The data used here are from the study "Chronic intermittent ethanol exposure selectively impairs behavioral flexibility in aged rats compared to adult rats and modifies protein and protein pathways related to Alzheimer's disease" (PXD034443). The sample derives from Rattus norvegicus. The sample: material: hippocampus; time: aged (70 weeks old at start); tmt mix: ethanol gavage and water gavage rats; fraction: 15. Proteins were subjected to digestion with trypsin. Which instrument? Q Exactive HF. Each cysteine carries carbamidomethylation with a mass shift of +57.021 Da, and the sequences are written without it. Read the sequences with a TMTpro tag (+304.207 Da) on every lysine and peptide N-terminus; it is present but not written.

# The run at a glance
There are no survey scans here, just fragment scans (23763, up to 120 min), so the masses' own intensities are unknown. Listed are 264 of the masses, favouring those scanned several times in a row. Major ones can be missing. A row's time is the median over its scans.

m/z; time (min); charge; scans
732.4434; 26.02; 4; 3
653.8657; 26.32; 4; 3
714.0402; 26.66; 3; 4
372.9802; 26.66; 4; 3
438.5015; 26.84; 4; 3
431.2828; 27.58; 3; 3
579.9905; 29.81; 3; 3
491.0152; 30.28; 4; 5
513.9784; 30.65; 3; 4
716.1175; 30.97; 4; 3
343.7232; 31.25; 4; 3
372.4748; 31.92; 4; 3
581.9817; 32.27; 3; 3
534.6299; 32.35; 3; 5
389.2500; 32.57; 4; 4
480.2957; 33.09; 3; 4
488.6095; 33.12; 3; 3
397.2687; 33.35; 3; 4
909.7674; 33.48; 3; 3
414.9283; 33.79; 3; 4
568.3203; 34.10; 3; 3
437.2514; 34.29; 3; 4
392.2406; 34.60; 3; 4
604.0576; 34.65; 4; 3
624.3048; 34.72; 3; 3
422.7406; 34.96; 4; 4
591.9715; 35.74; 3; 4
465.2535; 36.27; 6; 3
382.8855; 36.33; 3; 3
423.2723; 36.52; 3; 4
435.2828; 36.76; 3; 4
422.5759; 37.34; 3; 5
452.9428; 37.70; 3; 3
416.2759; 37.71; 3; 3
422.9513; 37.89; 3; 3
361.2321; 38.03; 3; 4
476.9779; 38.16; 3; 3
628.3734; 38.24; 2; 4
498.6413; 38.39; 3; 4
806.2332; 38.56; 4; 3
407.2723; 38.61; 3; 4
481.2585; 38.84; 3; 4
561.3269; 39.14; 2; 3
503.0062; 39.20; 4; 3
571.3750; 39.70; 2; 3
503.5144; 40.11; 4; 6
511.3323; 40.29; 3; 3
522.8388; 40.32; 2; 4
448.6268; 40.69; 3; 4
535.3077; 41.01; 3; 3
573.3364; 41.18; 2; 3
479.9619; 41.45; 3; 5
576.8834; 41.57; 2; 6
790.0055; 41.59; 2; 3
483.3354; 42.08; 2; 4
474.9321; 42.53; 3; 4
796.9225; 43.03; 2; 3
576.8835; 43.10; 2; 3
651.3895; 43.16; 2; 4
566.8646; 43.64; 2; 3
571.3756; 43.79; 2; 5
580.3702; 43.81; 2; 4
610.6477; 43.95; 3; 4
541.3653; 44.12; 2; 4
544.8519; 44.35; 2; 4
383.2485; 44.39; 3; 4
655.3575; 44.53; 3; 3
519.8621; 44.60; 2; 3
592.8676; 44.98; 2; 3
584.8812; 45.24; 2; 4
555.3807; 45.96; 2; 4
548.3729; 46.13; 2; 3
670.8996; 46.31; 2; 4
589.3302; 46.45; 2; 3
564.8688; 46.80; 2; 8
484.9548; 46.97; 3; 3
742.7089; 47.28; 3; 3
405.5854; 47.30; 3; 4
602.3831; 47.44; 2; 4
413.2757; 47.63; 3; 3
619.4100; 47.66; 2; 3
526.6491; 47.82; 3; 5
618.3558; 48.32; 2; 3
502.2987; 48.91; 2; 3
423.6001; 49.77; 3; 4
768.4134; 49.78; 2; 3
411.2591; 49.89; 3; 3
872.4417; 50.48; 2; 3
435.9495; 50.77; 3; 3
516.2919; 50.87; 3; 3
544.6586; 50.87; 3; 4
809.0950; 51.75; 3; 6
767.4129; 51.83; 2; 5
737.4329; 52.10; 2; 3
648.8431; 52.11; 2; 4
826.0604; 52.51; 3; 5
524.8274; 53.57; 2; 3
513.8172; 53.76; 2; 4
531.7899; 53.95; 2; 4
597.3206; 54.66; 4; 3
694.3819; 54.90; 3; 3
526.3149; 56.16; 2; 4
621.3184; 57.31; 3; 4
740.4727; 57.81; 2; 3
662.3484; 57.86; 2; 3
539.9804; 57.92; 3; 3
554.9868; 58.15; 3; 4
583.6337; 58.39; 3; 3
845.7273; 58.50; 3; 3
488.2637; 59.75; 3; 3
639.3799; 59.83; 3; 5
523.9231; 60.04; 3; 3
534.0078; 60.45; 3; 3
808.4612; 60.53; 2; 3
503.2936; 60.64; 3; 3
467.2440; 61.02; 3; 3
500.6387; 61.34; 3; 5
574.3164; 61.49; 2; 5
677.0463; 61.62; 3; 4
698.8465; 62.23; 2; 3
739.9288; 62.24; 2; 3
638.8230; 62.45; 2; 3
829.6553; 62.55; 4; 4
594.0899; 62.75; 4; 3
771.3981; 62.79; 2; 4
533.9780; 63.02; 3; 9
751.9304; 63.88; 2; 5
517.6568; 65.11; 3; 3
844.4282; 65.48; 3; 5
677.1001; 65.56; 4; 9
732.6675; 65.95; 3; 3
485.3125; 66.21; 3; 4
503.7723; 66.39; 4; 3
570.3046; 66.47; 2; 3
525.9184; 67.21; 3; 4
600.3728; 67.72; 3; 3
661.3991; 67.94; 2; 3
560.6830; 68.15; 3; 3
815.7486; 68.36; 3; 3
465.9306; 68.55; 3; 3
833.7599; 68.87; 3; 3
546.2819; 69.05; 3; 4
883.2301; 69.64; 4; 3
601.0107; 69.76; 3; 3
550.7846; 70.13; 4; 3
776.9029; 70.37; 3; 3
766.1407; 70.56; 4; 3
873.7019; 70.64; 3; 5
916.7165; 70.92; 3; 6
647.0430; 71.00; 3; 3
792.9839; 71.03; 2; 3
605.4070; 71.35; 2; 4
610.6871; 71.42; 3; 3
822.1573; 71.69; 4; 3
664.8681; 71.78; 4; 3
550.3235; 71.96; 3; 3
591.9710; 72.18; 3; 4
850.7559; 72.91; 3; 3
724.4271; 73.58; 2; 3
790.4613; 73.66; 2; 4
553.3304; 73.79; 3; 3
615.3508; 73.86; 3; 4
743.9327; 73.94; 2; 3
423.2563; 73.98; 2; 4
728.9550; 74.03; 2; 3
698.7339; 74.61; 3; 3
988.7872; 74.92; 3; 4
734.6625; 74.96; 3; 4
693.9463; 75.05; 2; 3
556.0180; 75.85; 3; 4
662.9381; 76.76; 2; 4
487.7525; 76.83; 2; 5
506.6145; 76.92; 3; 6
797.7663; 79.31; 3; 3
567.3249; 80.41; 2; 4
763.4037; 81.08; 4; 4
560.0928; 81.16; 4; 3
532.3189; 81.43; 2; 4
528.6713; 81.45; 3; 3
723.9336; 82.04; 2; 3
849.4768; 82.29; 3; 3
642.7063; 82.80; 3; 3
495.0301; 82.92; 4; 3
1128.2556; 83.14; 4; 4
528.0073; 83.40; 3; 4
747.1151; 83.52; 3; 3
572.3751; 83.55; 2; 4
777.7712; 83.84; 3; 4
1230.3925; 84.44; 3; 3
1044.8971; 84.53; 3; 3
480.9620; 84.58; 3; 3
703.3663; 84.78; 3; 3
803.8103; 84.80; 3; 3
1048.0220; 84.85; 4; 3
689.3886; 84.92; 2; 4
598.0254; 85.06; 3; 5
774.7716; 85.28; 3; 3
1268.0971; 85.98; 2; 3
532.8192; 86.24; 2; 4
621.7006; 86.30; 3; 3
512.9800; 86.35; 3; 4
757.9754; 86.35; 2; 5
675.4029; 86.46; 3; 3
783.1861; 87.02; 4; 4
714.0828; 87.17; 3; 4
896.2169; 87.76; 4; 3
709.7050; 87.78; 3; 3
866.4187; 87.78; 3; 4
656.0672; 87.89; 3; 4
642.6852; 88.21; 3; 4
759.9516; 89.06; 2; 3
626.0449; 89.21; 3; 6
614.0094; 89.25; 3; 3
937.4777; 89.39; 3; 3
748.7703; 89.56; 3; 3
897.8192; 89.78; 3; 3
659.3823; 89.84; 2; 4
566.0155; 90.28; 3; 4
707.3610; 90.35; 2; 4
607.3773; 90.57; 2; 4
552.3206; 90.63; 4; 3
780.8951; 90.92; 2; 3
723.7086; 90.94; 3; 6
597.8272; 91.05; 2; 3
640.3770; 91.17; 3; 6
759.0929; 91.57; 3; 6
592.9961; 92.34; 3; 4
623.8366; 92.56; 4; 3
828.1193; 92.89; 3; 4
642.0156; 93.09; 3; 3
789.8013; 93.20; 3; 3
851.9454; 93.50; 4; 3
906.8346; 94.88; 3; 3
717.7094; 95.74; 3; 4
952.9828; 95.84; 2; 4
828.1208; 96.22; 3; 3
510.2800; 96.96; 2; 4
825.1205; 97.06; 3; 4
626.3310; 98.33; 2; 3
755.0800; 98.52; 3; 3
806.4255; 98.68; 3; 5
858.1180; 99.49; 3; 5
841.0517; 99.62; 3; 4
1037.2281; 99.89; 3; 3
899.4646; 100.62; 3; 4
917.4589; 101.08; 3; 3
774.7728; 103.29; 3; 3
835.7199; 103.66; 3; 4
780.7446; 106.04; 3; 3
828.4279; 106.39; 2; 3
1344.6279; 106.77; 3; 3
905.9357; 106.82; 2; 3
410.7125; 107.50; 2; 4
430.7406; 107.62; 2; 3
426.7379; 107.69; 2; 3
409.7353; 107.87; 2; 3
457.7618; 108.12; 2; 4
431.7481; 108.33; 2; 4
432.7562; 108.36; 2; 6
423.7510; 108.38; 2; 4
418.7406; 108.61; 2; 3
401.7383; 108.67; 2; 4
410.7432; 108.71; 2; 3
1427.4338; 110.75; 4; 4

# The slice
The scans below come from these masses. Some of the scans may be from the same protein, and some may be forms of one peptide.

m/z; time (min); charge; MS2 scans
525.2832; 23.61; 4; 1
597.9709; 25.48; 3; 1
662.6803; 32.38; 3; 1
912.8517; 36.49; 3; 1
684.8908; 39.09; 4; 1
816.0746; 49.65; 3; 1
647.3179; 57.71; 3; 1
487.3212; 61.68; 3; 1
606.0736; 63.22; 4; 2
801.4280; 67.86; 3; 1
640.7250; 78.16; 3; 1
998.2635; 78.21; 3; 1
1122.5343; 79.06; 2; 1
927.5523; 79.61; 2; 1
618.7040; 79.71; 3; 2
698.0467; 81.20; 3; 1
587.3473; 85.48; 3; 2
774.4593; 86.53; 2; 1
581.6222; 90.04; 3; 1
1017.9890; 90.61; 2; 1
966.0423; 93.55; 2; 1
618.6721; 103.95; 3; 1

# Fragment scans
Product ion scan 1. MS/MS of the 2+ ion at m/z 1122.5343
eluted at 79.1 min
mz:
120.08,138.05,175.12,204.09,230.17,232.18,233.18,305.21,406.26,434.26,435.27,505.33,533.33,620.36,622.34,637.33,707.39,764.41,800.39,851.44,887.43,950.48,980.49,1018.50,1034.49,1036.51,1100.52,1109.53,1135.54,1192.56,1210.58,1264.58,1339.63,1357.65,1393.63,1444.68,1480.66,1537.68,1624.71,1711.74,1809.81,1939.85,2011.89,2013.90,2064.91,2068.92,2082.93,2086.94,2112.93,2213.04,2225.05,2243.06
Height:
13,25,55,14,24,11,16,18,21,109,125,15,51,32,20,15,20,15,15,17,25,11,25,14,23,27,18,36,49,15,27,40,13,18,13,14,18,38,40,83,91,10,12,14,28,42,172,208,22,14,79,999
Matched peaks: 175.12: y1 +R, 435.27: y3 +FL, 637.33: y5 +SD, 800.39: y6 +Y, 887.43: y7 +S, 1034.49: y8 +F, 1135.54: y9 +T, 1264.58: y10 +E, 1393.63: y11 +E, 1480.66: y12 +S, 1537.68: y13 +G, 1624.71: y14 +S, 1711.74: y15 +S, 434.26: b1 +E, 533.33: b2 +V, 620.36: b3 +S, 707.39: b4 +S, 764.41: b5 +G, 851.44: b6 +S, 980.49: b7 +E, 1109.53: b8 +E, 1210.58: b9 +T, 1357.65: b10 +F, 1444.68: b11 +S, 1809.81: b14 +YSD, 1192.56: b9-H2O, 1339.63: b10-H2O, 406.26: a1, 505.33: a2, 120.08: immonium F, 305.21: tag ion
Peptide: EVSSGSEETFSYSDFLR - very high, 99%
Protein: Allograft inflammatory factor 1 (Aif1, P55009)

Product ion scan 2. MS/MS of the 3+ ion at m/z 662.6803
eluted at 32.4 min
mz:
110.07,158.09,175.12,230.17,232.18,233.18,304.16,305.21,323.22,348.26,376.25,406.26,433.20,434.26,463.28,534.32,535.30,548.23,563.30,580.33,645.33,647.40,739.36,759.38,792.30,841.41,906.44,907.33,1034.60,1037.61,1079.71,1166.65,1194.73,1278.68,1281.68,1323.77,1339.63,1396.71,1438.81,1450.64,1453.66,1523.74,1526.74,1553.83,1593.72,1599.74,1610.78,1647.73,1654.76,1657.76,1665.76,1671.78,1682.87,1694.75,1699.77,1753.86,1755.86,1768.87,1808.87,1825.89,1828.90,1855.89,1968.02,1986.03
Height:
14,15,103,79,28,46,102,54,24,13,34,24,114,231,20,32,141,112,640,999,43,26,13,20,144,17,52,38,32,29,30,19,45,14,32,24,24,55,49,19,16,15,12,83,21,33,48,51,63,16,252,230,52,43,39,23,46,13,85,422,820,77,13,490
Matched peaks: 175.12: y1 +R, 304.16: y2 +E, 433.20: y3 +E, 548.23: y4 +D, 792.30: y6 +ED, 907.33: y7 +D, 1339.63: y8 +K, 1523.74: y10 +AI, 1610.78: y11 +S, 376.25: b1 +A, 463.28: b2 +S, 534.32: b3 +A, 647.40: b4 +I, 1079.71: b5 +K, 1194.73: b6 +D, 1323.77: b7 +E, 1438.81: b8 +D, 1553.83: b9 +D, 1682.87: b10 +E, 158.09: y1-NH3, 348.26: a1, 1986.03: p, 305.21: tag ion
Peptide: ASAIKDEDDEER - very high, 99%
Protein: SRC kinase signaling inhibitor 1 (Srcin1, Q9QXY2)

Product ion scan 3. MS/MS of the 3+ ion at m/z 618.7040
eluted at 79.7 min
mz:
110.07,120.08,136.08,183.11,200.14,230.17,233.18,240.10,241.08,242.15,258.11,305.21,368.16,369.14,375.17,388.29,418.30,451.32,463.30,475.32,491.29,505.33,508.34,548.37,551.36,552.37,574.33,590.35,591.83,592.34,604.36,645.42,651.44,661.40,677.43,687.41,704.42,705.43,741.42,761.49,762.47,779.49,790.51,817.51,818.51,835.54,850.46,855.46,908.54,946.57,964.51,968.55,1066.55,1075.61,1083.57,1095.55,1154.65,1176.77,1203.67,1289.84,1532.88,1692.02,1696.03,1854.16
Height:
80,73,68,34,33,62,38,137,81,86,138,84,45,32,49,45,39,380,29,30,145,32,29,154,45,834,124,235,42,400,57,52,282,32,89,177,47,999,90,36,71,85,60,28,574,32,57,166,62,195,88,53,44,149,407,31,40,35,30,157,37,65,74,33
Matched peaks: 451.32: y1 +K, 552.37: y2 +T, 651.44: y3 +V, 779.49: y4 +Q, 908.54: y5 +E, 491.29: b1 +W, 592.34: b2 +T, 705.43: b3 +L, 818.51: b4 +L, 946.57: b5 +Q, 1075.61: b6 +E, 1203.67: b7 +Q, 761.49: y4-H2O, 762.47: y4-NH3, 574.33: b2-H2O, 687.41: b3-H2O, 463.30: a1, 677.43: a3, 790.51: a4, 240.10: int. QE-H2O, 242.15: int. LQ, 258.11: int. QE, 305.21: tag ion
Peptide: WTLLQEQVTK - very high, 99%
Protein: Sortilin-related VPS10 domain containing receptor 2 (Sorcs2, D3ZW09)

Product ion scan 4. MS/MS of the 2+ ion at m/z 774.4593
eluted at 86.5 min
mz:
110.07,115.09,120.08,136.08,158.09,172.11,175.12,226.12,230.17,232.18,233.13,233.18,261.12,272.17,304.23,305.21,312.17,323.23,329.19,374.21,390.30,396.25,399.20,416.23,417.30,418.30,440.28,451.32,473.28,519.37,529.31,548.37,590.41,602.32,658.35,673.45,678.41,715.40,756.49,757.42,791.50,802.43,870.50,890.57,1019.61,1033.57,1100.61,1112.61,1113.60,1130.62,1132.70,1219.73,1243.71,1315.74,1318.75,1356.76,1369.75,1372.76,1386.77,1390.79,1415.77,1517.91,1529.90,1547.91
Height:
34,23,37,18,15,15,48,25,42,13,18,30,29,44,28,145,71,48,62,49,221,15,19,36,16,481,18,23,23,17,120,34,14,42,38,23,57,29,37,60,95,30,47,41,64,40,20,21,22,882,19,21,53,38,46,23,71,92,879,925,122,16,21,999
Matched peaks: 175.12: y1 +R, 329.19: y3 +PG, 416.23: y4 +S, 529.31: y5 +L, 658.35: y6 +E, 757.42: y7 +V, 870.50: y8 +L, 1033.57: y9 +Y, 1130.62: y10 +P, 418.30: b1 +L, 678.41: b3 +PY, 791.50: b4 +L, 890.57: b5 +V, 1019.61: b6 +E, 1132.70: b7 +L, 1219.73: b8 +S, 158.09: y1-NH3, 312.17: y3-NH3, 399.20: y4-NH3, 1112.61: y10-H2O, 1113.60: y10-NH3, 390.30: a1, 1547.91: p, 374.21: int. PYL, 473.28: int. PYLV, 602.32: int. PYLVE, 715.40: int. PYLVEL, 136.08: immonium Y, 305.21: tag ion
Peptide: LPYLVELSPGR - very high, 99%
Protein: Afadin (Afdn, O35889)

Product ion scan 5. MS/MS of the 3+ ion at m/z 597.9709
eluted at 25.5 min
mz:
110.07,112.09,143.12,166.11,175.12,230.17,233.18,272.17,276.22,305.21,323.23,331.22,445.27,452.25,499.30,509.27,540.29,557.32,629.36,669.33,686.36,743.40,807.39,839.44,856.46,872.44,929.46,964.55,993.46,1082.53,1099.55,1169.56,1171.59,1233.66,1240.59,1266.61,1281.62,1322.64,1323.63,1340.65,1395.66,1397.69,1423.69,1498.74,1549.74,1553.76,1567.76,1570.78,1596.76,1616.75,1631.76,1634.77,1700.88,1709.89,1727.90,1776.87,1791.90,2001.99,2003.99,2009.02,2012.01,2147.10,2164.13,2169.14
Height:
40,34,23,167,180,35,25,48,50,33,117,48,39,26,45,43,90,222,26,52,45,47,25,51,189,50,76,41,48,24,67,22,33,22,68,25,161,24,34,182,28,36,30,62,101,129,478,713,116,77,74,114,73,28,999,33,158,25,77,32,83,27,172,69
Matched peaks: 175.12: y1 +R, 331.22: y2 +R, 166.11: y2++, 557.32: y4 +PE, 686.36: y5 +E, 856.46: y7 +GI, 1099.55: y10 +GGE, 1340.65: y13 +GPS, 452.25: b1 +M(+15.99), 509.27: b2 +G, 807.39: b6, 993.46: b8 +EG, 540.29: y4-NH3, 669.33: y5-NH3, 839.44: y7-NH3, 1082.53: y10-NH3, 1169.56: y11-NH3, 1266.61: y12-NH3, 1322.64: y13-H2O, 1323.63: y13-NH3, 445.27: b2-CH4SO, 629.36: b4-CH4SO, 743.40: b6-CH4SO, 872.44: b7-CH4SO, 929.46: b8-CH4SO, 1171.59: b10-CH4SO, 1397.69: b12-CH4SO, 1791.90: p, 112.09: immonium R-NH3, 305.21: tag ion
Peptide: M(+15.99)GPSGGEGIEPERR - very high, 99%
Protein: LIM and SH3 domain protein 1 (Lasp1, Q99MZ8)

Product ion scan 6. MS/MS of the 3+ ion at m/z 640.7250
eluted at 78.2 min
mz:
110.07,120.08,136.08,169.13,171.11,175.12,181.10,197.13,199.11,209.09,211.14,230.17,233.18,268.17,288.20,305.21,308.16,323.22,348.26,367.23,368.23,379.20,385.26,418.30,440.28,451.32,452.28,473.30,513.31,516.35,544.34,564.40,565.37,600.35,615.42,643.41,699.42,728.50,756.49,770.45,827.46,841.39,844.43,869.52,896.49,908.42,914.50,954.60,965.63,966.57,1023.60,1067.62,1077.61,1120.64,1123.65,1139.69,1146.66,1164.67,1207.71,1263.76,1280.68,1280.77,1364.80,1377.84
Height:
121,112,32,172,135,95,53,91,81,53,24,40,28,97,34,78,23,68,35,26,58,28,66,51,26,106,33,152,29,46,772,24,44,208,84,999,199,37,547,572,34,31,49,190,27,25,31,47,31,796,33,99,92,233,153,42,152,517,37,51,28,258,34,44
Matched peaks: 175.12: y1 +R, 288.20: y2 +I, 385.26: y3 +P, 513.31: y4 +Q, 600.35: y5 +S, 699.42: y6 +V, 770.45: y7 +A, 869.52: y8 +V, 966.57: y9 +P, 1067.62: y10 +T, 1164.67: y11 +P, 473.30: b2 +PA, 544.34: b3 +A, 643.41: b4 +V, 756.49: b5 +L, 954.60: b7 +PT, 368.23: y3-NH3, 1146.66: y11-H2O, 516.35: a3, 615.42: a4, 728.50: a5, 169.13: int. PV-CO, 171.11: int. AV, 181.10: int. PT-H2O, 197.13: int. PV, 199.11: int. PT, 211.14: int. LP, 268.17: int. PVA, 367.23: int. PVAV, 305.21: tag ion
Peptide: PAAVLPTPVAVSQPIR - very high, 99%
Protein: Afadin (Afdn, O35889)

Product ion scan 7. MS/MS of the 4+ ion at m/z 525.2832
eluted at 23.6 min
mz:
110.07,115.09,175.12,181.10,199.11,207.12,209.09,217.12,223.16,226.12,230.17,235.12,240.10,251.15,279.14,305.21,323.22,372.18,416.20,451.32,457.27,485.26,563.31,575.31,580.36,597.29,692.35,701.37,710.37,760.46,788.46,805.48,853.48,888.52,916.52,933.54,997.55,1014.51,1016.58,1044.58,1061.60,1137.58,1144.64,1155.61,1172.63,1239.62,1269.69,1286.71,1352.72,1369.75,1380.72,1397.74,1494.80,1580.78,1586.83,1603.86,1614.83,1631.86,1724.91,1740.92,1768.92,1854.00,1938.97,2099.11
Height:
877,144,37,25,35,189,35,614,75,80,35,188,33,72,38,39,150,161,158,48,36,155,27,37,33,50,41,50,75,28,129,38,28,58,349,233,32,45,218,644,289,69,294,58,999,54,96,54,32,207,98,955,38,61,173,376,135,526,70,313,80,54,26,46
Matched peaks: 217.12: y2 +PT, 701.37: y6, 788.46: b4, 916.52: b5 +Q, 1044.58: b6 +Q, 1172.63: b7 +Q, 1269.69: b8 +P, 1397.74: b9 +Q, 1494.80: b10 +P, 1631.86: b11 +H, 1768.92: b12 +H, 199.11: y2-H2O, 1155.61: b7-NH3, 1380.72: b9-NH3, 1614.83: b11-NH3, 760.46: a4, 888.52: a5, 1016.58: a6, 1144.64: a7, 1369.75: a9, 1603.86: a11, 1740.92: a12, 207.12: int. PH-CO, 223.16: int. HI-CO, 226.12: int. QP, 235.12: int. PH, 251.15: int. HI, 372.18: int. PHH, 485.26: int. PHHI, 597.29: int. PQPHH, 710.37: int. PQPHHI, 110.07: immonium H, 305.21: tag ion
Peptide: RPTEQQQPQPHHIPT - very high, 99%
Protein: LIM and SH3 domain protein 1 (Lasp1, Q99MZ8)

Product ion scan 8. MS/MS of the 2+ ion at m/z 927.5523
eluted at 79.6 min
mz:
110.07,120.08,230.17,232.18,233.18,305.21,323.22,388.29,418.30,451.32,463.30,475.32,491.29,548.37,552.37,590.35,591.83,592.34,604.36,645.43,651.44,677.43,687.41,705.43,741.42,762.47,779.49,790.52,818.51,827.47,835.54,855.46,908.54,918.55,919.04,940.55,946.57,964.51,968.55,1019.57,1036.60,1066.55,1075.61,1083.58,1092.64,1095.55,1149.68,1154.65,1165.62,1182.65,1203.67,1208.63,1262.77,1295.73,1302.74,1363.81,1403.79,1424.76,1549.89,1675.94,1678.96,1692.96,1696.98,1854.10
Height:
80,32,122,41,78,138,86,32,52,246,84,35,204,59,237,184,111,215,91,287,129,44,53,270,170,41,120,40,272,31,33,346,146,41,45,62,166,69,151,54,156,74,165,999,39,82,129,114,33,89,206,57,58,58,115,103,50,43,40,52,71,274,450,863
The same neutral mass as scan 3, in a different charge state and at about the same time. Recurring here: scan 3's b5, b6, b7, y1, y2, y3, y4 and y5.
Matched peaks: 451.32: y1 +K, 552.37: y2 +T, 651.44: y3 +V, 779.49: y4 +Q, 908.54: y5 +E, 1036.60: y6 +Q, 1149.68: y7 +L, 1262.77: y8 +L, 1363.81: y9 +T, 491.29: b1 +W, 592.34: b2 +T, 705.43: b3 +L, 818.51: b4 +L, 946.57: b5 +Q, 1075.61: b6 +E, 1203.67: b7 +Q, 1302.74: b8 +V, 1403.79: b9 +T, 762.47: y4-NH3, 1019.57: y6-NH3, 687.41: b3-H2O, 463.30: a1, 677.43: a3, 790.52: a4, 918.55: p-H2O++, 919.04: p-NH3++, 1854.10: p, 305.21: tag ion
Peptide: WTLLQEQVTK - very high, 99%
Protein: Sortilin-related VPS10 domain containing receptor 2 (Sorcs2, D3ZW09)

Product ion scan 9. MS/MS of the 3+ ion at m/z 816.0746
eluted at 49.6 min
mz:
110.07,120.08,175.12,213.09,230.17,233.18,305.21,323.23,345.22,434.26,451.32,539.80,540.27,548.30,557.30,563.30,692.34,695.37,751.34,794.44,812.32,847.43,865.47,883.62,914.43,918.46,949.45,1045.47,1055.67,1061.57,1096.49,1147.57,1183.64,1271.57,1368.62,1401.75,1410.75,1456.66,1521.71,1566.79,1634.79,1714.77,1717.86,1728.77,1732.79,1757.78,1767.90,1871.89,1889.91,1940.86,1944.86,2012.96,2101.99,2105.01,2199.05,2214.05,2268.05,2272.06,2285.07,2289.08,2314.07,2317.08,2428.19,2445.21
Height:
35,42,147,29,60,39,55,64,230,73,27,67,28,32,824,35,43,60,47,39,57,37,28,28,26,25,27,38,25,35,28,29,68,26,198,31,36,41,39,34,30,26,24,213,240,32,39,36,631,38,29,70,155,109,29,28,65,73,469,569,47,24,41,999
Matched peaks: 175.12: y1 +R, 345.22: y3 +VA, 557.30: y5 +PD, 914.43: y9, 1045.47: y10 +M, 1271.57: y12 +PE, 1368.62: y13 +P, 2012.96: y19, 434.26: b1 +E, 548.30: b2 +N, 695.37: b3 +F, 794.44: b4 +V, 865.47: b5 +A, 539.80: b7++ +GR, 1401.75: b10 +PPE, 1717.86: b13 +MGQ, 1889.91: b15 +GD, 2101.99: b17 +PD, 540.27: y5-NH3, 1061.57: b7-NH3, 213.09: int. DP, 120.08: immonium F, 305.21: tag ion
Peptide: ENFVAGRPPEMGQGDPDVAR - very high, 99%
Protein: Fucose kinase (Fcsk, A0ABK0LNN2)

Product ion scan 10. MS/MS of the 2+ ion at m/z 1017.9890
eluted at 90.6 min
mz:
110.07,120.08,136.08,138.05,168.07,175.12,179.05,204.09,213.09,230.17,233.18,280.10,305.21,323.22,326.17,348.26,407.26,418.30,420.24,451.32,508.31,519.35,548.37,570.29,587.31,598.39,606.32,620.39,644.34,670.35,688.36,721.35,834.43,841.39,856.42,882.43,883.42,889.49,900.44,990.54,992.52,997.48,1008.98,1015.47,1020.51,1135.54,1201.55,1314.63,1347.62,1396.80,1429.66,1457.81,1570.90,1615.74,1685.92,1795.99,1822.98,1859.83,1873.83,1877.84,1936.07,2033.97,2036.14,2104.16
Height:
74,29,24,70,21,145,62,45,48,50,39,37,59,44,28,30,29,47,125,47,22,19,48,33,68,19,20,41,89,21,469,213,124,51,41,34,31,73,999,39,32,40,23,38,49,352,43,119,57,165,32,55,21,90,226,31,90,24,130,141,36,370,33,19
Matched peaks: 175.12: y1 +R, 587.31: y5, 688.36: y6 +T, 900.44: y8 +PD, 1015.47: y9 +D, 1201.55: y10 +W, 1314.63: y11 +L, 1429.66: y12 +D, 1615.74: y13 +W, 420.24: b1 +D, 606.32: b2 +W, 721.35: b3 +D, 834.43: b4 +L, 1020.51: b5 +W, 1135.54: b6 +D, 1347.62: b8 +PD, 570.29: y5-NH3, 670.35: y6-H2O, 882.43: y8-H2O, 883.42: y8-NH3, 992.52: a5, 1008.98: p-H2O++, 213.09: int. DP, 305.21: tag ion
Peptide: DWDLWDPDTPLSDR - very high, 99%
Protein: Fucose kinase (Fcsk, A0ABK0LNN2)

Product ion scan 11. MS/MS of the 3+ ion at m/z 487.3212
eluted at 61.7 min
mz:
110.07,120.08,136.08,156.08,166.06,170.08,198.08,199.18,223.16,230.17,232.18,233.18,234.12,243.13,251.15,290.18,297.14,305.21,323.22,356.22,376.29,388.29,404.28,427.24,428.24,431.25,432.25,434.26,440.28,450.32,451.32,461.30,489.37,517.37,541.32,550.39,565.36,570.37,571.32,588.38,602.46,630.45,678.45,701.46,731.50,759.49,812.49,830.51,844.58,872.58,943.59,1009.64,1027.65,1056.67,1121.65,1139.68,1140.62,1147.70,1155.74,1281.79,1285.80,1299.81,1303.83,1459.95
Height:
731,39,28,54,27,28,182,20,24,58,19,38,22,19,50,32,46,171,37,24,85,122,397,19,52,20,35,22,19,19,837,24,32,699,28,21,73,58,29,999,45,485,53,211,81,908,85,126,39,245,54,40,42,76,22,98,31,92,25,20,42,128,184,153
Matched peaks: 451.32: y1 +K, 588.38: y2 +H, 701.46: y3 +L, 830.51: y4 +E, 943.59: y5 +I, 1056.67: y6 +L, 404.28: b1 +V, 517.37: b2 +L, 630.45: b3 +I, 759.49: b4 +E, 872.58: b5 +L, 1009.64: b6 +H, 570.37: y2-H2O, 812.49: y4-H2O, 376.29: a1, 489.37: a2, 602.46: a3, 731.50: a4, 844.58: a5, 1459.95: p, 223.16: int. LH-CO, 243.13: int. IE, 251.15: int. LH, 110.07: immonium H, 305.21: tag ion
Peptide: VLIELHK - very high, 99%
Protein: Cdc42-interacting protein 4 (Trip10, P97531)

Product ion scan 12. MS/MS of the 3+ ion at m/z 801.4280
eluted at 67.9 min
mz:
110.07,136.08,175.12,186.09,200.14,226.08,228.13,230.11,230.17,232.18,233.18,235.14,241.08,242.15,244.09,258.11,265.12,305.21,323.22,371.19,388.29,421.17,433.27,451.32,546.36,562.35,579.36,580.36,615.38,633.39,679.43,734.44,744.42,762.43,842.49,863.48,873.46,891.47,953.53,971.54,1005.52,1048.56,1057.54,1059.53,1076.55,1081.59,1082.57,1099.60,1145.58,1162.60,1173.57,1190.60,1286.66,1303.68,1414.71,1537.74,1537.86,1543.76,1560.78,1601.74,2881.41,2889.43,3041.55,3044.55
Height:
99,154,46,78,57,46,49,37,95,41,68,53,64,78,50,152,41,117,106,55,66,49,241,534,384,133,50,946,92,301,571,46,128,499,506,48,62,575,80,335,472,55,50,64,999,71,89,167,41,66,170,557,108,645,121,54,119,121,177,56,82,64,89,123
Matched peaks: 451.32: y1 +K, 580.36: y2 +E, 679.43: y3 +V, 842.49: y4 +Y, 971.54: y5 +E, 1099.60: y6 +Q, 433.27: b1 +Q, 546.36: b2 +L, 633.39: b3 +S, 762.43: b4 +E, 891.47: b5 +E, 1005.52: b6 +N, 1076.55: b7 +A, 1190.60: b8 +N, 1303.68: b9 +L, 1560.78: b11 +QE, 562.35: y2-H2O, 953.53: y5-H2O, 1081.59: y6-H2O, 1082.57: y6-NH3, 615.38: b3-H2O, 744.42: b4-H2O, 873.46: b5-H2O, 1059.53: b7-NH3, 1173.57: b8-NH3, 1286.66: b9-NH3, 1414.71: b10-NH3, 1543.76: b11-NH3, 734.44: a4, 863.48: a5, 1048.56: a7, 1162.60: a8, 186.09: int. NA, 200.14: int. NL-CO, 226.08: int. EN-H2O, 228.13: int. NL, 230.11: int. QE-CO, 242.15: int. LQ, 244.09: int. EN, 258.11: int. QE, 371.19: int. LQE, 421.17: int. QEY, 136.08: immonium Y, 305.21: tag ion
Peptide: QLSEENANLQEYVEK - very high, 99%
Protein: RCG42525 (Mtus2, A6K190)

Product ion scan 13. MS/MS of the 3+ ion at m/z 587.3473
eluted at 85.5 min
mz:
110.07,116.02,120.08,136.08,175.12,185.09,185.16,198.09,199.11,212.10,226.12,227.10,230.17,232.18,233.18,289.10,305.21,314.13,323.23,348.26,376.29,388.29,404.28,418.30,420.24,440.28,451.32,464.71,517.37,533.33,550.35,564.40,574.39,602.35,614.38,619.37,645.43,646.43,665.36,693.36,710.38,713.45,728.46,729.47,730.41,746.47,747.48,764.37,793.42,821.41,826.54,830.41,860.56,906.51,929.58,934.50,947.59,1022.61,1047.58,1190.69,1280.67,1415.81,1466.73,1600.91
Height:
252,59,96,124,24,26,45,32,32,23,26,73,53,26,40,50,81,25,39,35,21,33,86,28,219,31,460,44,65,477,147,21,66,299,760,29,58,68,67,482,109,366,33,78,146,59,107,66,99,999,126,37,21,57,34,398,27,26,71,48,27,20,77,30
Matched peaks: 451.32: y1 +K, 614.38: y2 +Y, 713.45: y3 +V, 826.54: y4 +L, 420.24: b1 +D, 533.33: b2 +L, 693.36: b3 +C, 821.41: b4 +Q, 934.50: b5 +L, 1047.58: b6 +L, 665.36: a3, 793.42: a4, 906.51: a5, 289.10: int. CQ, 136.08: immonium Y, 305.21: tag ion
Peptide: DLCQLLVYK - very high, 99%
Protein: Growth factor receptor-bound protein 10 (Grb10, P0CE43)

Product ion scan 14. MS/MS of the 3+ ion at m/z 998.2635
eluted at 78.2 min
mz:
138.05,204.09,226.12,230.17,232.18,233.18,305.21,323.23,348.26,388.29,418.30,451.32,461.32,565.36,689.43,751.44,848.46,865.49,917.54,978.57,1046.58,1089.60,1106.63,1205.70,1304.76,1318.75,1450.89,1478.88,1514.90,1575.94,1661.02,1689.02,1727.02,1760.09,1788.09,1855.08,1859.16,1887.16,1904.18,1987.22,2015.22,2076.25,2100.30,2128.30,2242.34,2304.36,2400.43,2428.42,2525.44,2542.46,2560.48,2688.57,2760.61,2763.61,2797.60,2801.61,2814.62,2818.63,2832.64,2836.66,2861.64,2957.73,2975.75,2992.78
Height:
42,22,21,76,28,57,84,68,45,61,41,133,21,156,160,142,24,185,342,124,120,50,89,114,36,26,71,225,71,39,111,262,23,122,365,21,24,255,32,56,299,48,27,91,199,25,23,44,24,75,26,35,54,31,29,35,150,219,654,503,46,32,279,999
Matched peaks: 451.32: y1 +K, 565.36: y2 +N, 751.44: y3 +W, 865.49: y4 +N, 978.57: y5 +L, 1106.63: y6 +Q, 1205.70: y7 +V, 1304.76: y8 +V, 1514.90: y10 +PL, 2076.25: y12 +EK, 2304.36: y14 +ID, 461.32: b1 +R, 689.43: b3 +LD, 917.54: b5 +ID, 1046.58: b6 +E, 1478.88: b7 +K, 1575.94: b8 +P, 1689.02: b9 +L, 1788.09: b10 +V, 1887.16: b11 +V, 2015.22: b12 +Q, 2128.30: b13 +L, 2242.34: b14 +N, 2428.42: b15 +W, 2542.46: b16 +N, 848.46: y4-NH3, 1089.60: y6-NH3, 2525.44: b16-NH3, 1450.89: a7, 1661.02: a9, 1760.09: a10, 1859.16: a11, 1987.22: a12, 2100.30: a13, 2400.43: a15, 2992.78: p, 305.21: tag ion
Peptide: RLDIDEKPLVVQLNWNK - very high, 99%
Protein: Afadin (Afdn, O35889)

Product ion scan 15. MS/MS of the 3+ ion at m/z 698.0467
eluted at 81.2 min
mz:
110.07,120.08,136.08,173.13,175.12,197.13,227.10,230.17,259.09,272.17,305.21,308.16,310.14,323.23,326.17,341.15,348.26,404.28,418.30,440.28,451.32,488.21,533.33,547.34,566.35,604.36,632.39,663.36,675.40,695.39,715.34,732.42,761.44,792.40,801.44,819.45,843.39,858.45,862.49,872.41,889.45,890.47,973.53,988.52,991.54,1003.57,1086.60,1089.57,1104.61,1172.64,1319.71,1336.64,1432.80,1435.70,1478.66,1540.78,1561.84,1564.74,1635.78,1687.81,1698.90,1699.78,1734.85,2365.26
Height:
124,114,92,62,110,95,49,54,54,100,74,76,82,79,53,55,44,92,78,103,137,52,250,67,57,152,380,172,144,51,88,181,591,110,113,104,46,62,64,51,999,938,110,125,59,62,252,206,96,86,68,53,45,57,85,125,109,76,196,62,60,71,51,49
Matched peaks: 175.12: y1 +R, 663.36: y5, 792.40: y6 +E, 889.45: y7 +P, 988.52: y8 +V, 1089.57: y9 +T, 404.28: b1 +V, 533.33: b2 +E, 632.39: b3 +V, 761.44: b4 +E, 890.47: b5 +E, 1003.57: b6 +I, 1104.61: b7 +T, 1086.60: b7-H2O, 862.49: a5, 197.13: int. VP, 227.10: int. PE, 259.09: int. EE, 308.16: int. VPE-H2O, 326.17: int. VPE, 341.15: int. PEN, 488.21: int. PENF, 715.34: int. PENFVQ, 120.08: immonium F, 305.21: tag ion
Peptide: VEVEEITVPENFVQR - very high, 99%
Protein: Fucose kinase (Fcsk, A0ABK0LNN2)

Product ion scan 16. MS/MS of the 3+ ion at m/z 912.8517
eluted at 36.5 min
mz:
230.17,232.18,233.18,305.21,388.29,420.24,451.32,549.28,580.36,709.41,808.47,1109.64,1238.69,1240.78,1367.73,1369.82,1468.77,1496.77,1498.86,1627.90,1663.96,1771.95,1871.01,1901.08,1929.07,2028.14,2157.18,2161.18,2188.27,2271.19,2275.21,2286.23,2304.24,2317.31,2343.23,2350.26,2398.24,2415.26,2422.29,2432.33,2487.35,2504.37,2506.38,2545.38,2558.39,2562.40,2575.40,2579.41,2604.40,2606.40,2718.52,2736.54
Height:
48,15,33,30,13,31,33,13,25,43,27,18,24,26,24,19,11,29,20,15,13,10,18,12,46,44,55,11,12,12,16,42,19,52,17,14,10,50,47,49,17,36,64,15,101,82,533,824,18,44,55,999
Matched peaks: 451.32: y1 +K, 580.36: y2 +E, 709.41: y3 +E, 808.47: y4 +V, 1240.78: y5 +K, 1369.82: y6 +E, 1498.86: y7 +E, 1627.90: y8 +E, 2188.27: y10 +QK, 2317.31: y11 +E, 420.24: b1 +D, 549.28: b2 +E, 1109.64: b4 +QK, 1238.69: b5 +E, 1367.73: b6 +E, 1496.77: b7 +E, 1929.07: b8 +K, 2028.14: b9 +V, 2157.18: b10 +E, 2286.23: b11 +E, 1468.77: a7, 1901.08: a8, 2736.54: p, 305.21: tag ion
Peptide: DEQKEEEKVEEK - very high, 99%
Protein: Neurofilament medium polypeptide (Nefm, P12839)

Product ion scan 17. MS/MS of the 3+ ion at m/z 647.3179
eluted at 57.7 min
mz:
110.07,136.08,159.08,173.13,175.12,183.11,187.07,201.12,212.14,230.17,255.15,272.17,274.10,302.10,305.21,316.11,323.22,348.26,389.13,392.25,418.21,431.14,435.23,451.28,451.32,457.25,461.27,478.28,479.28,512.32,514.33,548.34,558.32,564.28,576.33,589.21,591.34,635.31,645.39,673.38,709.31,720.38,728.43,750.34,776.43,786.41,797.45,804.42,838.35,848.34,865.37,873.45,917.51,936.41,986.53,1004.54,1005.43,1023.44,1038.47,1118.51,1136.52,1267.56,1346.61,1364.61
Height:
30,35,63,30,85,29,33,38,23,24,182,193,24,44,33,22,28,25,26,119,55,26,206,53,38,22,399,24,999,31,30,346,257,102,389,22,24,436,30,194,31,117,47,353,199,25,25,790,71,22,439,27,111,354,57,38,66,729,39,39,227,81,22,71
Matched peaks: 175.12: y1 +R, 272.17: y2 +P, 435.23: y3 +Y, 564.28: y4 +E, 635.31: y5 +A, 750.34: y6 +D, 865.37: y7 +D, 936.41: y8 +A, 1023.44: y9 +S, 1136.52: y10 +L, 1267.56: y11 +M, 1364.61: y12 +P, 392.25: b1 +S, 479.28: b2 +S, 576.33: b3 +P, 673.38: b4 +P, 804.42: b5 +M, 917.51: b6 +L, 1004.54: b7 +S, 255.15: y2-NH3, 418.21: y3-NH3, 848.34: y7-NH3, 1005.43: y9-H2O, 1118.51: y10-H2O, 1346.61: y12-H2O, 461.27: b2-H2O, 558.32: b3-H2O, 786.41: b5-H2O, 986.53: b7-H2O, 451.28: a2, 548.34: a3, 645.39: a4, 776.43: a5, 159.08: int. SA, 173.13: int. LS-CO, 183.11: int. LS-H2O, 187.07: int. AD, 201.12: int. LS, 274.10: int. SAD, 302.10: int. ADD, 316.11: int. DAE, 389.13: int. SADD, 431.14: int. DDAE, 136.08: immonium Y, 305.21: tag ion
Peptide: SSPPMLSADDAEYPR - very high, 99%
Protein: SRC kinase signaling inhibitor 1 (Srcin1, Q9QXY2)

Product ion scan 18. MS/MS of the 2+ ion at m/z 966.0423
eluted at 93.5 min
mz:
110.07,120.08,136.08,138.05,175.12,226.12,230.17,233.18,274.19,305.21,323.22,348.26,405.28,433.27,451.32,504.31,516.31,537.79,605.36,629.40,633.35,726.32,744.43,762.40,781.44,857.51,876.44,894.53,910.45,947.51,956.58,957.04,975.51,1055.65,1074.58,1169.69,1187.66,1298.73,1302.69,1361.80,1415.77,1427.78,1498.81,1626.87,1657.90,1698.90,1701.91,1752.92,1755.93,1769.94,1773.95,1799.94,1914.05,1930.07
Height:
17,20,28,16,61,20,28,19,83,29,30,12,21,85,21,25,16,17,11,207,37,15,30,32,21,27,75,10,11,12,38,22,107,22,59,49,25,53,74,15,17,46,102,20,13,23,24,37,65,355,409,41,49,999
Matched peaks: 175.12: y1 +R, 274.19: y2 +V, 516.31: y4 +LE, 629.40: y5 +I, 744.43: y6 +D, 857.51: y7 +I, 956.58: y8 +V, 1055.65: y9 +V, 1169.69: y10 +N, 1298.73: y11 +E, 1427.78: y12 +E, 1498.81: y13 +A, 433.27: b1 +Q, 504.31: b2 +A, 633.35: b3 +E, 762.40: b4 +E, 876.44: b5 +N, 975.51: b6 +V, 1074.58: b7 +V, 1187.66: b8 +I, 1302.69: b9 +D, 1415.77: b10 +I, 1657.90: b12 +LE, 405.28: a1, 605.36: a3, 947.51: a6, 957.04: p-H2O++, 305.21: tag ion
Peptide: QAEENVVIDILEVR - very high, 99%
Protein: Sortilin-related VPS10 domain containing receptor 2 (Sorcs2, D3ZW09)

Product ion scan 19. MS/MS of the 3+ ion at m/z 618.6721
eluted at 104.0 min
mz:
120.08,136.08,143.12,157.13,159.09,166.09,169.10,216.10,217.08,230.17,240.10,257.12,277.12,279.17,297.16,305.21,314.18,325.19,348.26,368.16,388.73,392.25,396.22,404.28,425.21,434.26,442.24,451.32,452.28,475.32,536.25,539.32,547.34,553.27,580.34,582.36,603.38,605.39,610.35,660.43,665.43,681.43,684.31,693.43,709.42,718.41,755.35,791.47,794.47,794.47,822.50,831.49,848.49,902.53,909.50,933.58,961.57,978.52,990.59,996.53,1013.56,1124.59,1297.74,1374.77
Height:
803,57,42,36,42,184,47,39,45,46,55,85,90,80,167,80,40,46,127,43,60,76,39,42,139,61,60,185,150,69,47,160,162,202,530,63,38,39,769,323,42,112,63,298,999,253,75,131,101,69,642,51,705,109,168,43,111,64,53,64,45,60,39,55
Matched peaks: none made
Peptide: no reliable match

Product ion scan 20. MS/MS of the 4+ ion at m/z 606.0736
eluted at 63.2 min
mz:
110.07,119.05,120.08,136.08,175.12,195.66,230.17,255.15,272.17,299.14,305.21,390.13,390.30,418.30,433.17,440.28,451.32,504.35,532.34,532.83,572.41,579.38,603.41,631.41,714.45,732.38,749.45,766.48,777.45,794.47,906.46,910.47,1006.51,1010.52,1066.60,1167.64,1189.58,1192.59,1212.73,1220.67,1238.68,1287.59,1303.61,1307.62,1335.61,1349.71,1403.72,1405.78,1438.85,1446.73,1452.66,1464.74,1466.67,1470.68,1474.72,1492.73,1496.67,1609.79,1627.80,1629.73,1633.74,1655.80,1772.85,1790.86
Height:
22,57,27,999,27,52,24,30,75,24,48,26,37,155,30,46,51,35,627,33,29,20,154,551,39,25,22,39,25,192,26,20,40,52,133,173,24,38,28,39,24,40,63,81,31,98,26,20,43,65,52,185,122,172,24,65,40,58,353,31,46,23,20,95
Matched peaks: none made
Peptide: none found

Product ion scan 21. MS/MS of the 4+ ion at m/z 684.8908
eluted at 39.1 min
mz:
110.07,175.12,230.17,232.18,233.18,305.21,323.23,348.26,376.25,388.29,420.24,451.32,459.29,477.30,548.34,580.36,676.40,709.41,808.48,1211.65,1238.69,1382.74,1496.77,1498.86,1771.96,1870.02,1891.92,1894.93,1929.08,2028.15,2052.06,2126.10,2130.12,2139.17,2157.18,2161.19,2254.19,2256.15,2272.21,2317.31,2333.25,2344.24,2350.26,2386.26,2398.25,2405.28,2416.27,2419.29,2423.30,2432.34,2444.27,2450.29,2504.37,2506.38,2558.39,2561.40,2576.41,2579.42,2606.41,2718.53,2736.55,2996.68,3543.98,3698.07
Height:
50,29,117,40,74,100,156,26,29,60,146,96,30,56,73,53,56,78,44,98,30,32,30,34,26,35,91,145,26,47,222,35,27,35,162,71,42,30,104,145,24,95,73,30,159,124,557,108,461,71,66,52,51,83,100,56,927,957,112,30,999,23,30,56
Same neutral mass as scan 16, at another charge, but 3 min later. Recurring here: that scan's b9, b10, y1, y2, y3, y4, y7 and y11.
Matched peaks: 451.32: y1 +K, 580.36: y2 +E, 709.41: y3 +E, 808.48: y4 +V, 1498.86: y7 +EEK, 2317.31: y11, 420.24: b1 +D, 1238.69: b5, 1496.77: b7 +EE, 1929.08: b8 +K, 2028.15: b9 +V, 2157.18: b10 +E, 2139.17: b10-H2O, 2736.55: p, 305.21: tag ion
Peptide: DEQKEEEKVEEK - high, 90%
Protein: Neurofilament medium polypeptide (Nefm, P12839)

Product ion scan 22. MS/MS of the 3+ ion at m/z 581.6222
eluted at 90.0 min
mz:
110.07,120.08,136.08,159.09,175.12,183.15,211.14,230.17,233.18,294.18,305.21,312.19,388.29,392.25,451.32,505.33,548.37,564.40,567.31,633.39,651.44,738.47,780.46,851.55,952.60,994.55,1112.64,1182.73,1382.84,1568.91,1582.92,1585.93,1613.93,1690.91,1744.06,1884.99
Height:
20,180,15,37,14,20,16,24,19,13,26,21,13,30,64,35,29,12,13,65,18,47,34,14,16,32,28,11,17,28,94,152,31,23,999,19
Matched peaks: none made
Peptide: unknown

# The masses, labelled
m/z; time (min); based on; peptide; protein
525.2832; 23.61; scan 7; RPTEQQQPQPHHIPT; Lasp1
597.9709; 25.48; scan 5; M(+15.99)GPSGGEGIEPERR; Lasp1
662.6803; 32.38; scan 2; ASAIKDEDDEER; Srcin1
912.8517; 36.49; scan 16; DEQKEEEKVEEK; Nefm
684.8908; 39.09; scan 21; DEQKEEEKVEEK; Nefm
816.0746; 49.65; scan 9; ENFVAGRPPEMGQGDPDVAR; Fcsk
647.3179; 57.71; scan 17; SSPPMLSADDAEYPR; Srcin1
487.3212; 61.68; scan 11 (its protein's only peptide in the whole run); VLIELHK; Trip10 (rests on one peptide)
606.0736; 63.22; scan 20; unlabelled; -
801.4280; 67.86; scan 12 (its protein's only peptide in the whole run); QLSEENANLQEYVEK; Mtus2 (rests on one peptide)
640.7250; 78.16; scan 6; PAAVLPTPVAVSQPIR; Afdn
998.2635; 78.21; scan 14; RLDIDEKPLVVQLNWNK; Afdn
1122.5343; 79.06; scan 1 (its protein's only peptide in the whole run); EVSSGSEETFSYSDFLR; Aif1 (rests on one peptide)
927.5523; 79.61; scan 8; WTLLQEQVTK; Sorcs2
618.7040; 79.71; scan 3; WTLLQEQVTK; Sorcs2
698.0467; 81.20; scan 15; VEVEEITVPENFVQR; Fcsk
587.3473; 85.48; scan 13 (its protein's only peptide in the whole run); DLCQLLVYK; Grb10 (rests on one peptide)
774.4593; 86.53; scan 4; LPYLVELSPGR; Afdn
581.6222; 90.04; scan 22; unlabelled; -
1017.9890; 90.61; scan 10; DWDLWDPDTPLSDR; Fcsk
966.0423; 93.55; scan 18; QAEENVVIDILEVR; Sorcs2
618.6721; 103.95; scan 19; unlabelled; -

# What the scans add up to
- Scans 2 and 17: 2 peptides of SRC kinase signaling inhibitor 1 (Srcin1, Q9QXY2). These scans cover residues 46-60 and 1107-1118 of its 1197 residues.
- Scans 3, 8 and 18: 2 peptides of Sortilin-related VPS10 domain containing receptor 2 (Sorcs2, D3ZW09). These scans cover residues 282-291 and 441-454 of its 1164 residues.
- Scans 4, 6 and 14: 3 peptides of Afadin (Afdn, O35889). These scans cover residues 103-119, 384-394 and 1353-1368 of its 1829 residues.
- Scans 5 and 7: 2 peptides of LIM and SH3 domain protein 1 (Lasp1, Q99MZ8). These scans cover residues 131-144 and 154-168 of its 263 residues.
- Scans 9, 10 and 15: 3 peptides of Fucose kinase (Fcsk, A0ABK0LNN2). These scans cover residues 328-347, 519-532 and 957-971 of its 1139 residues.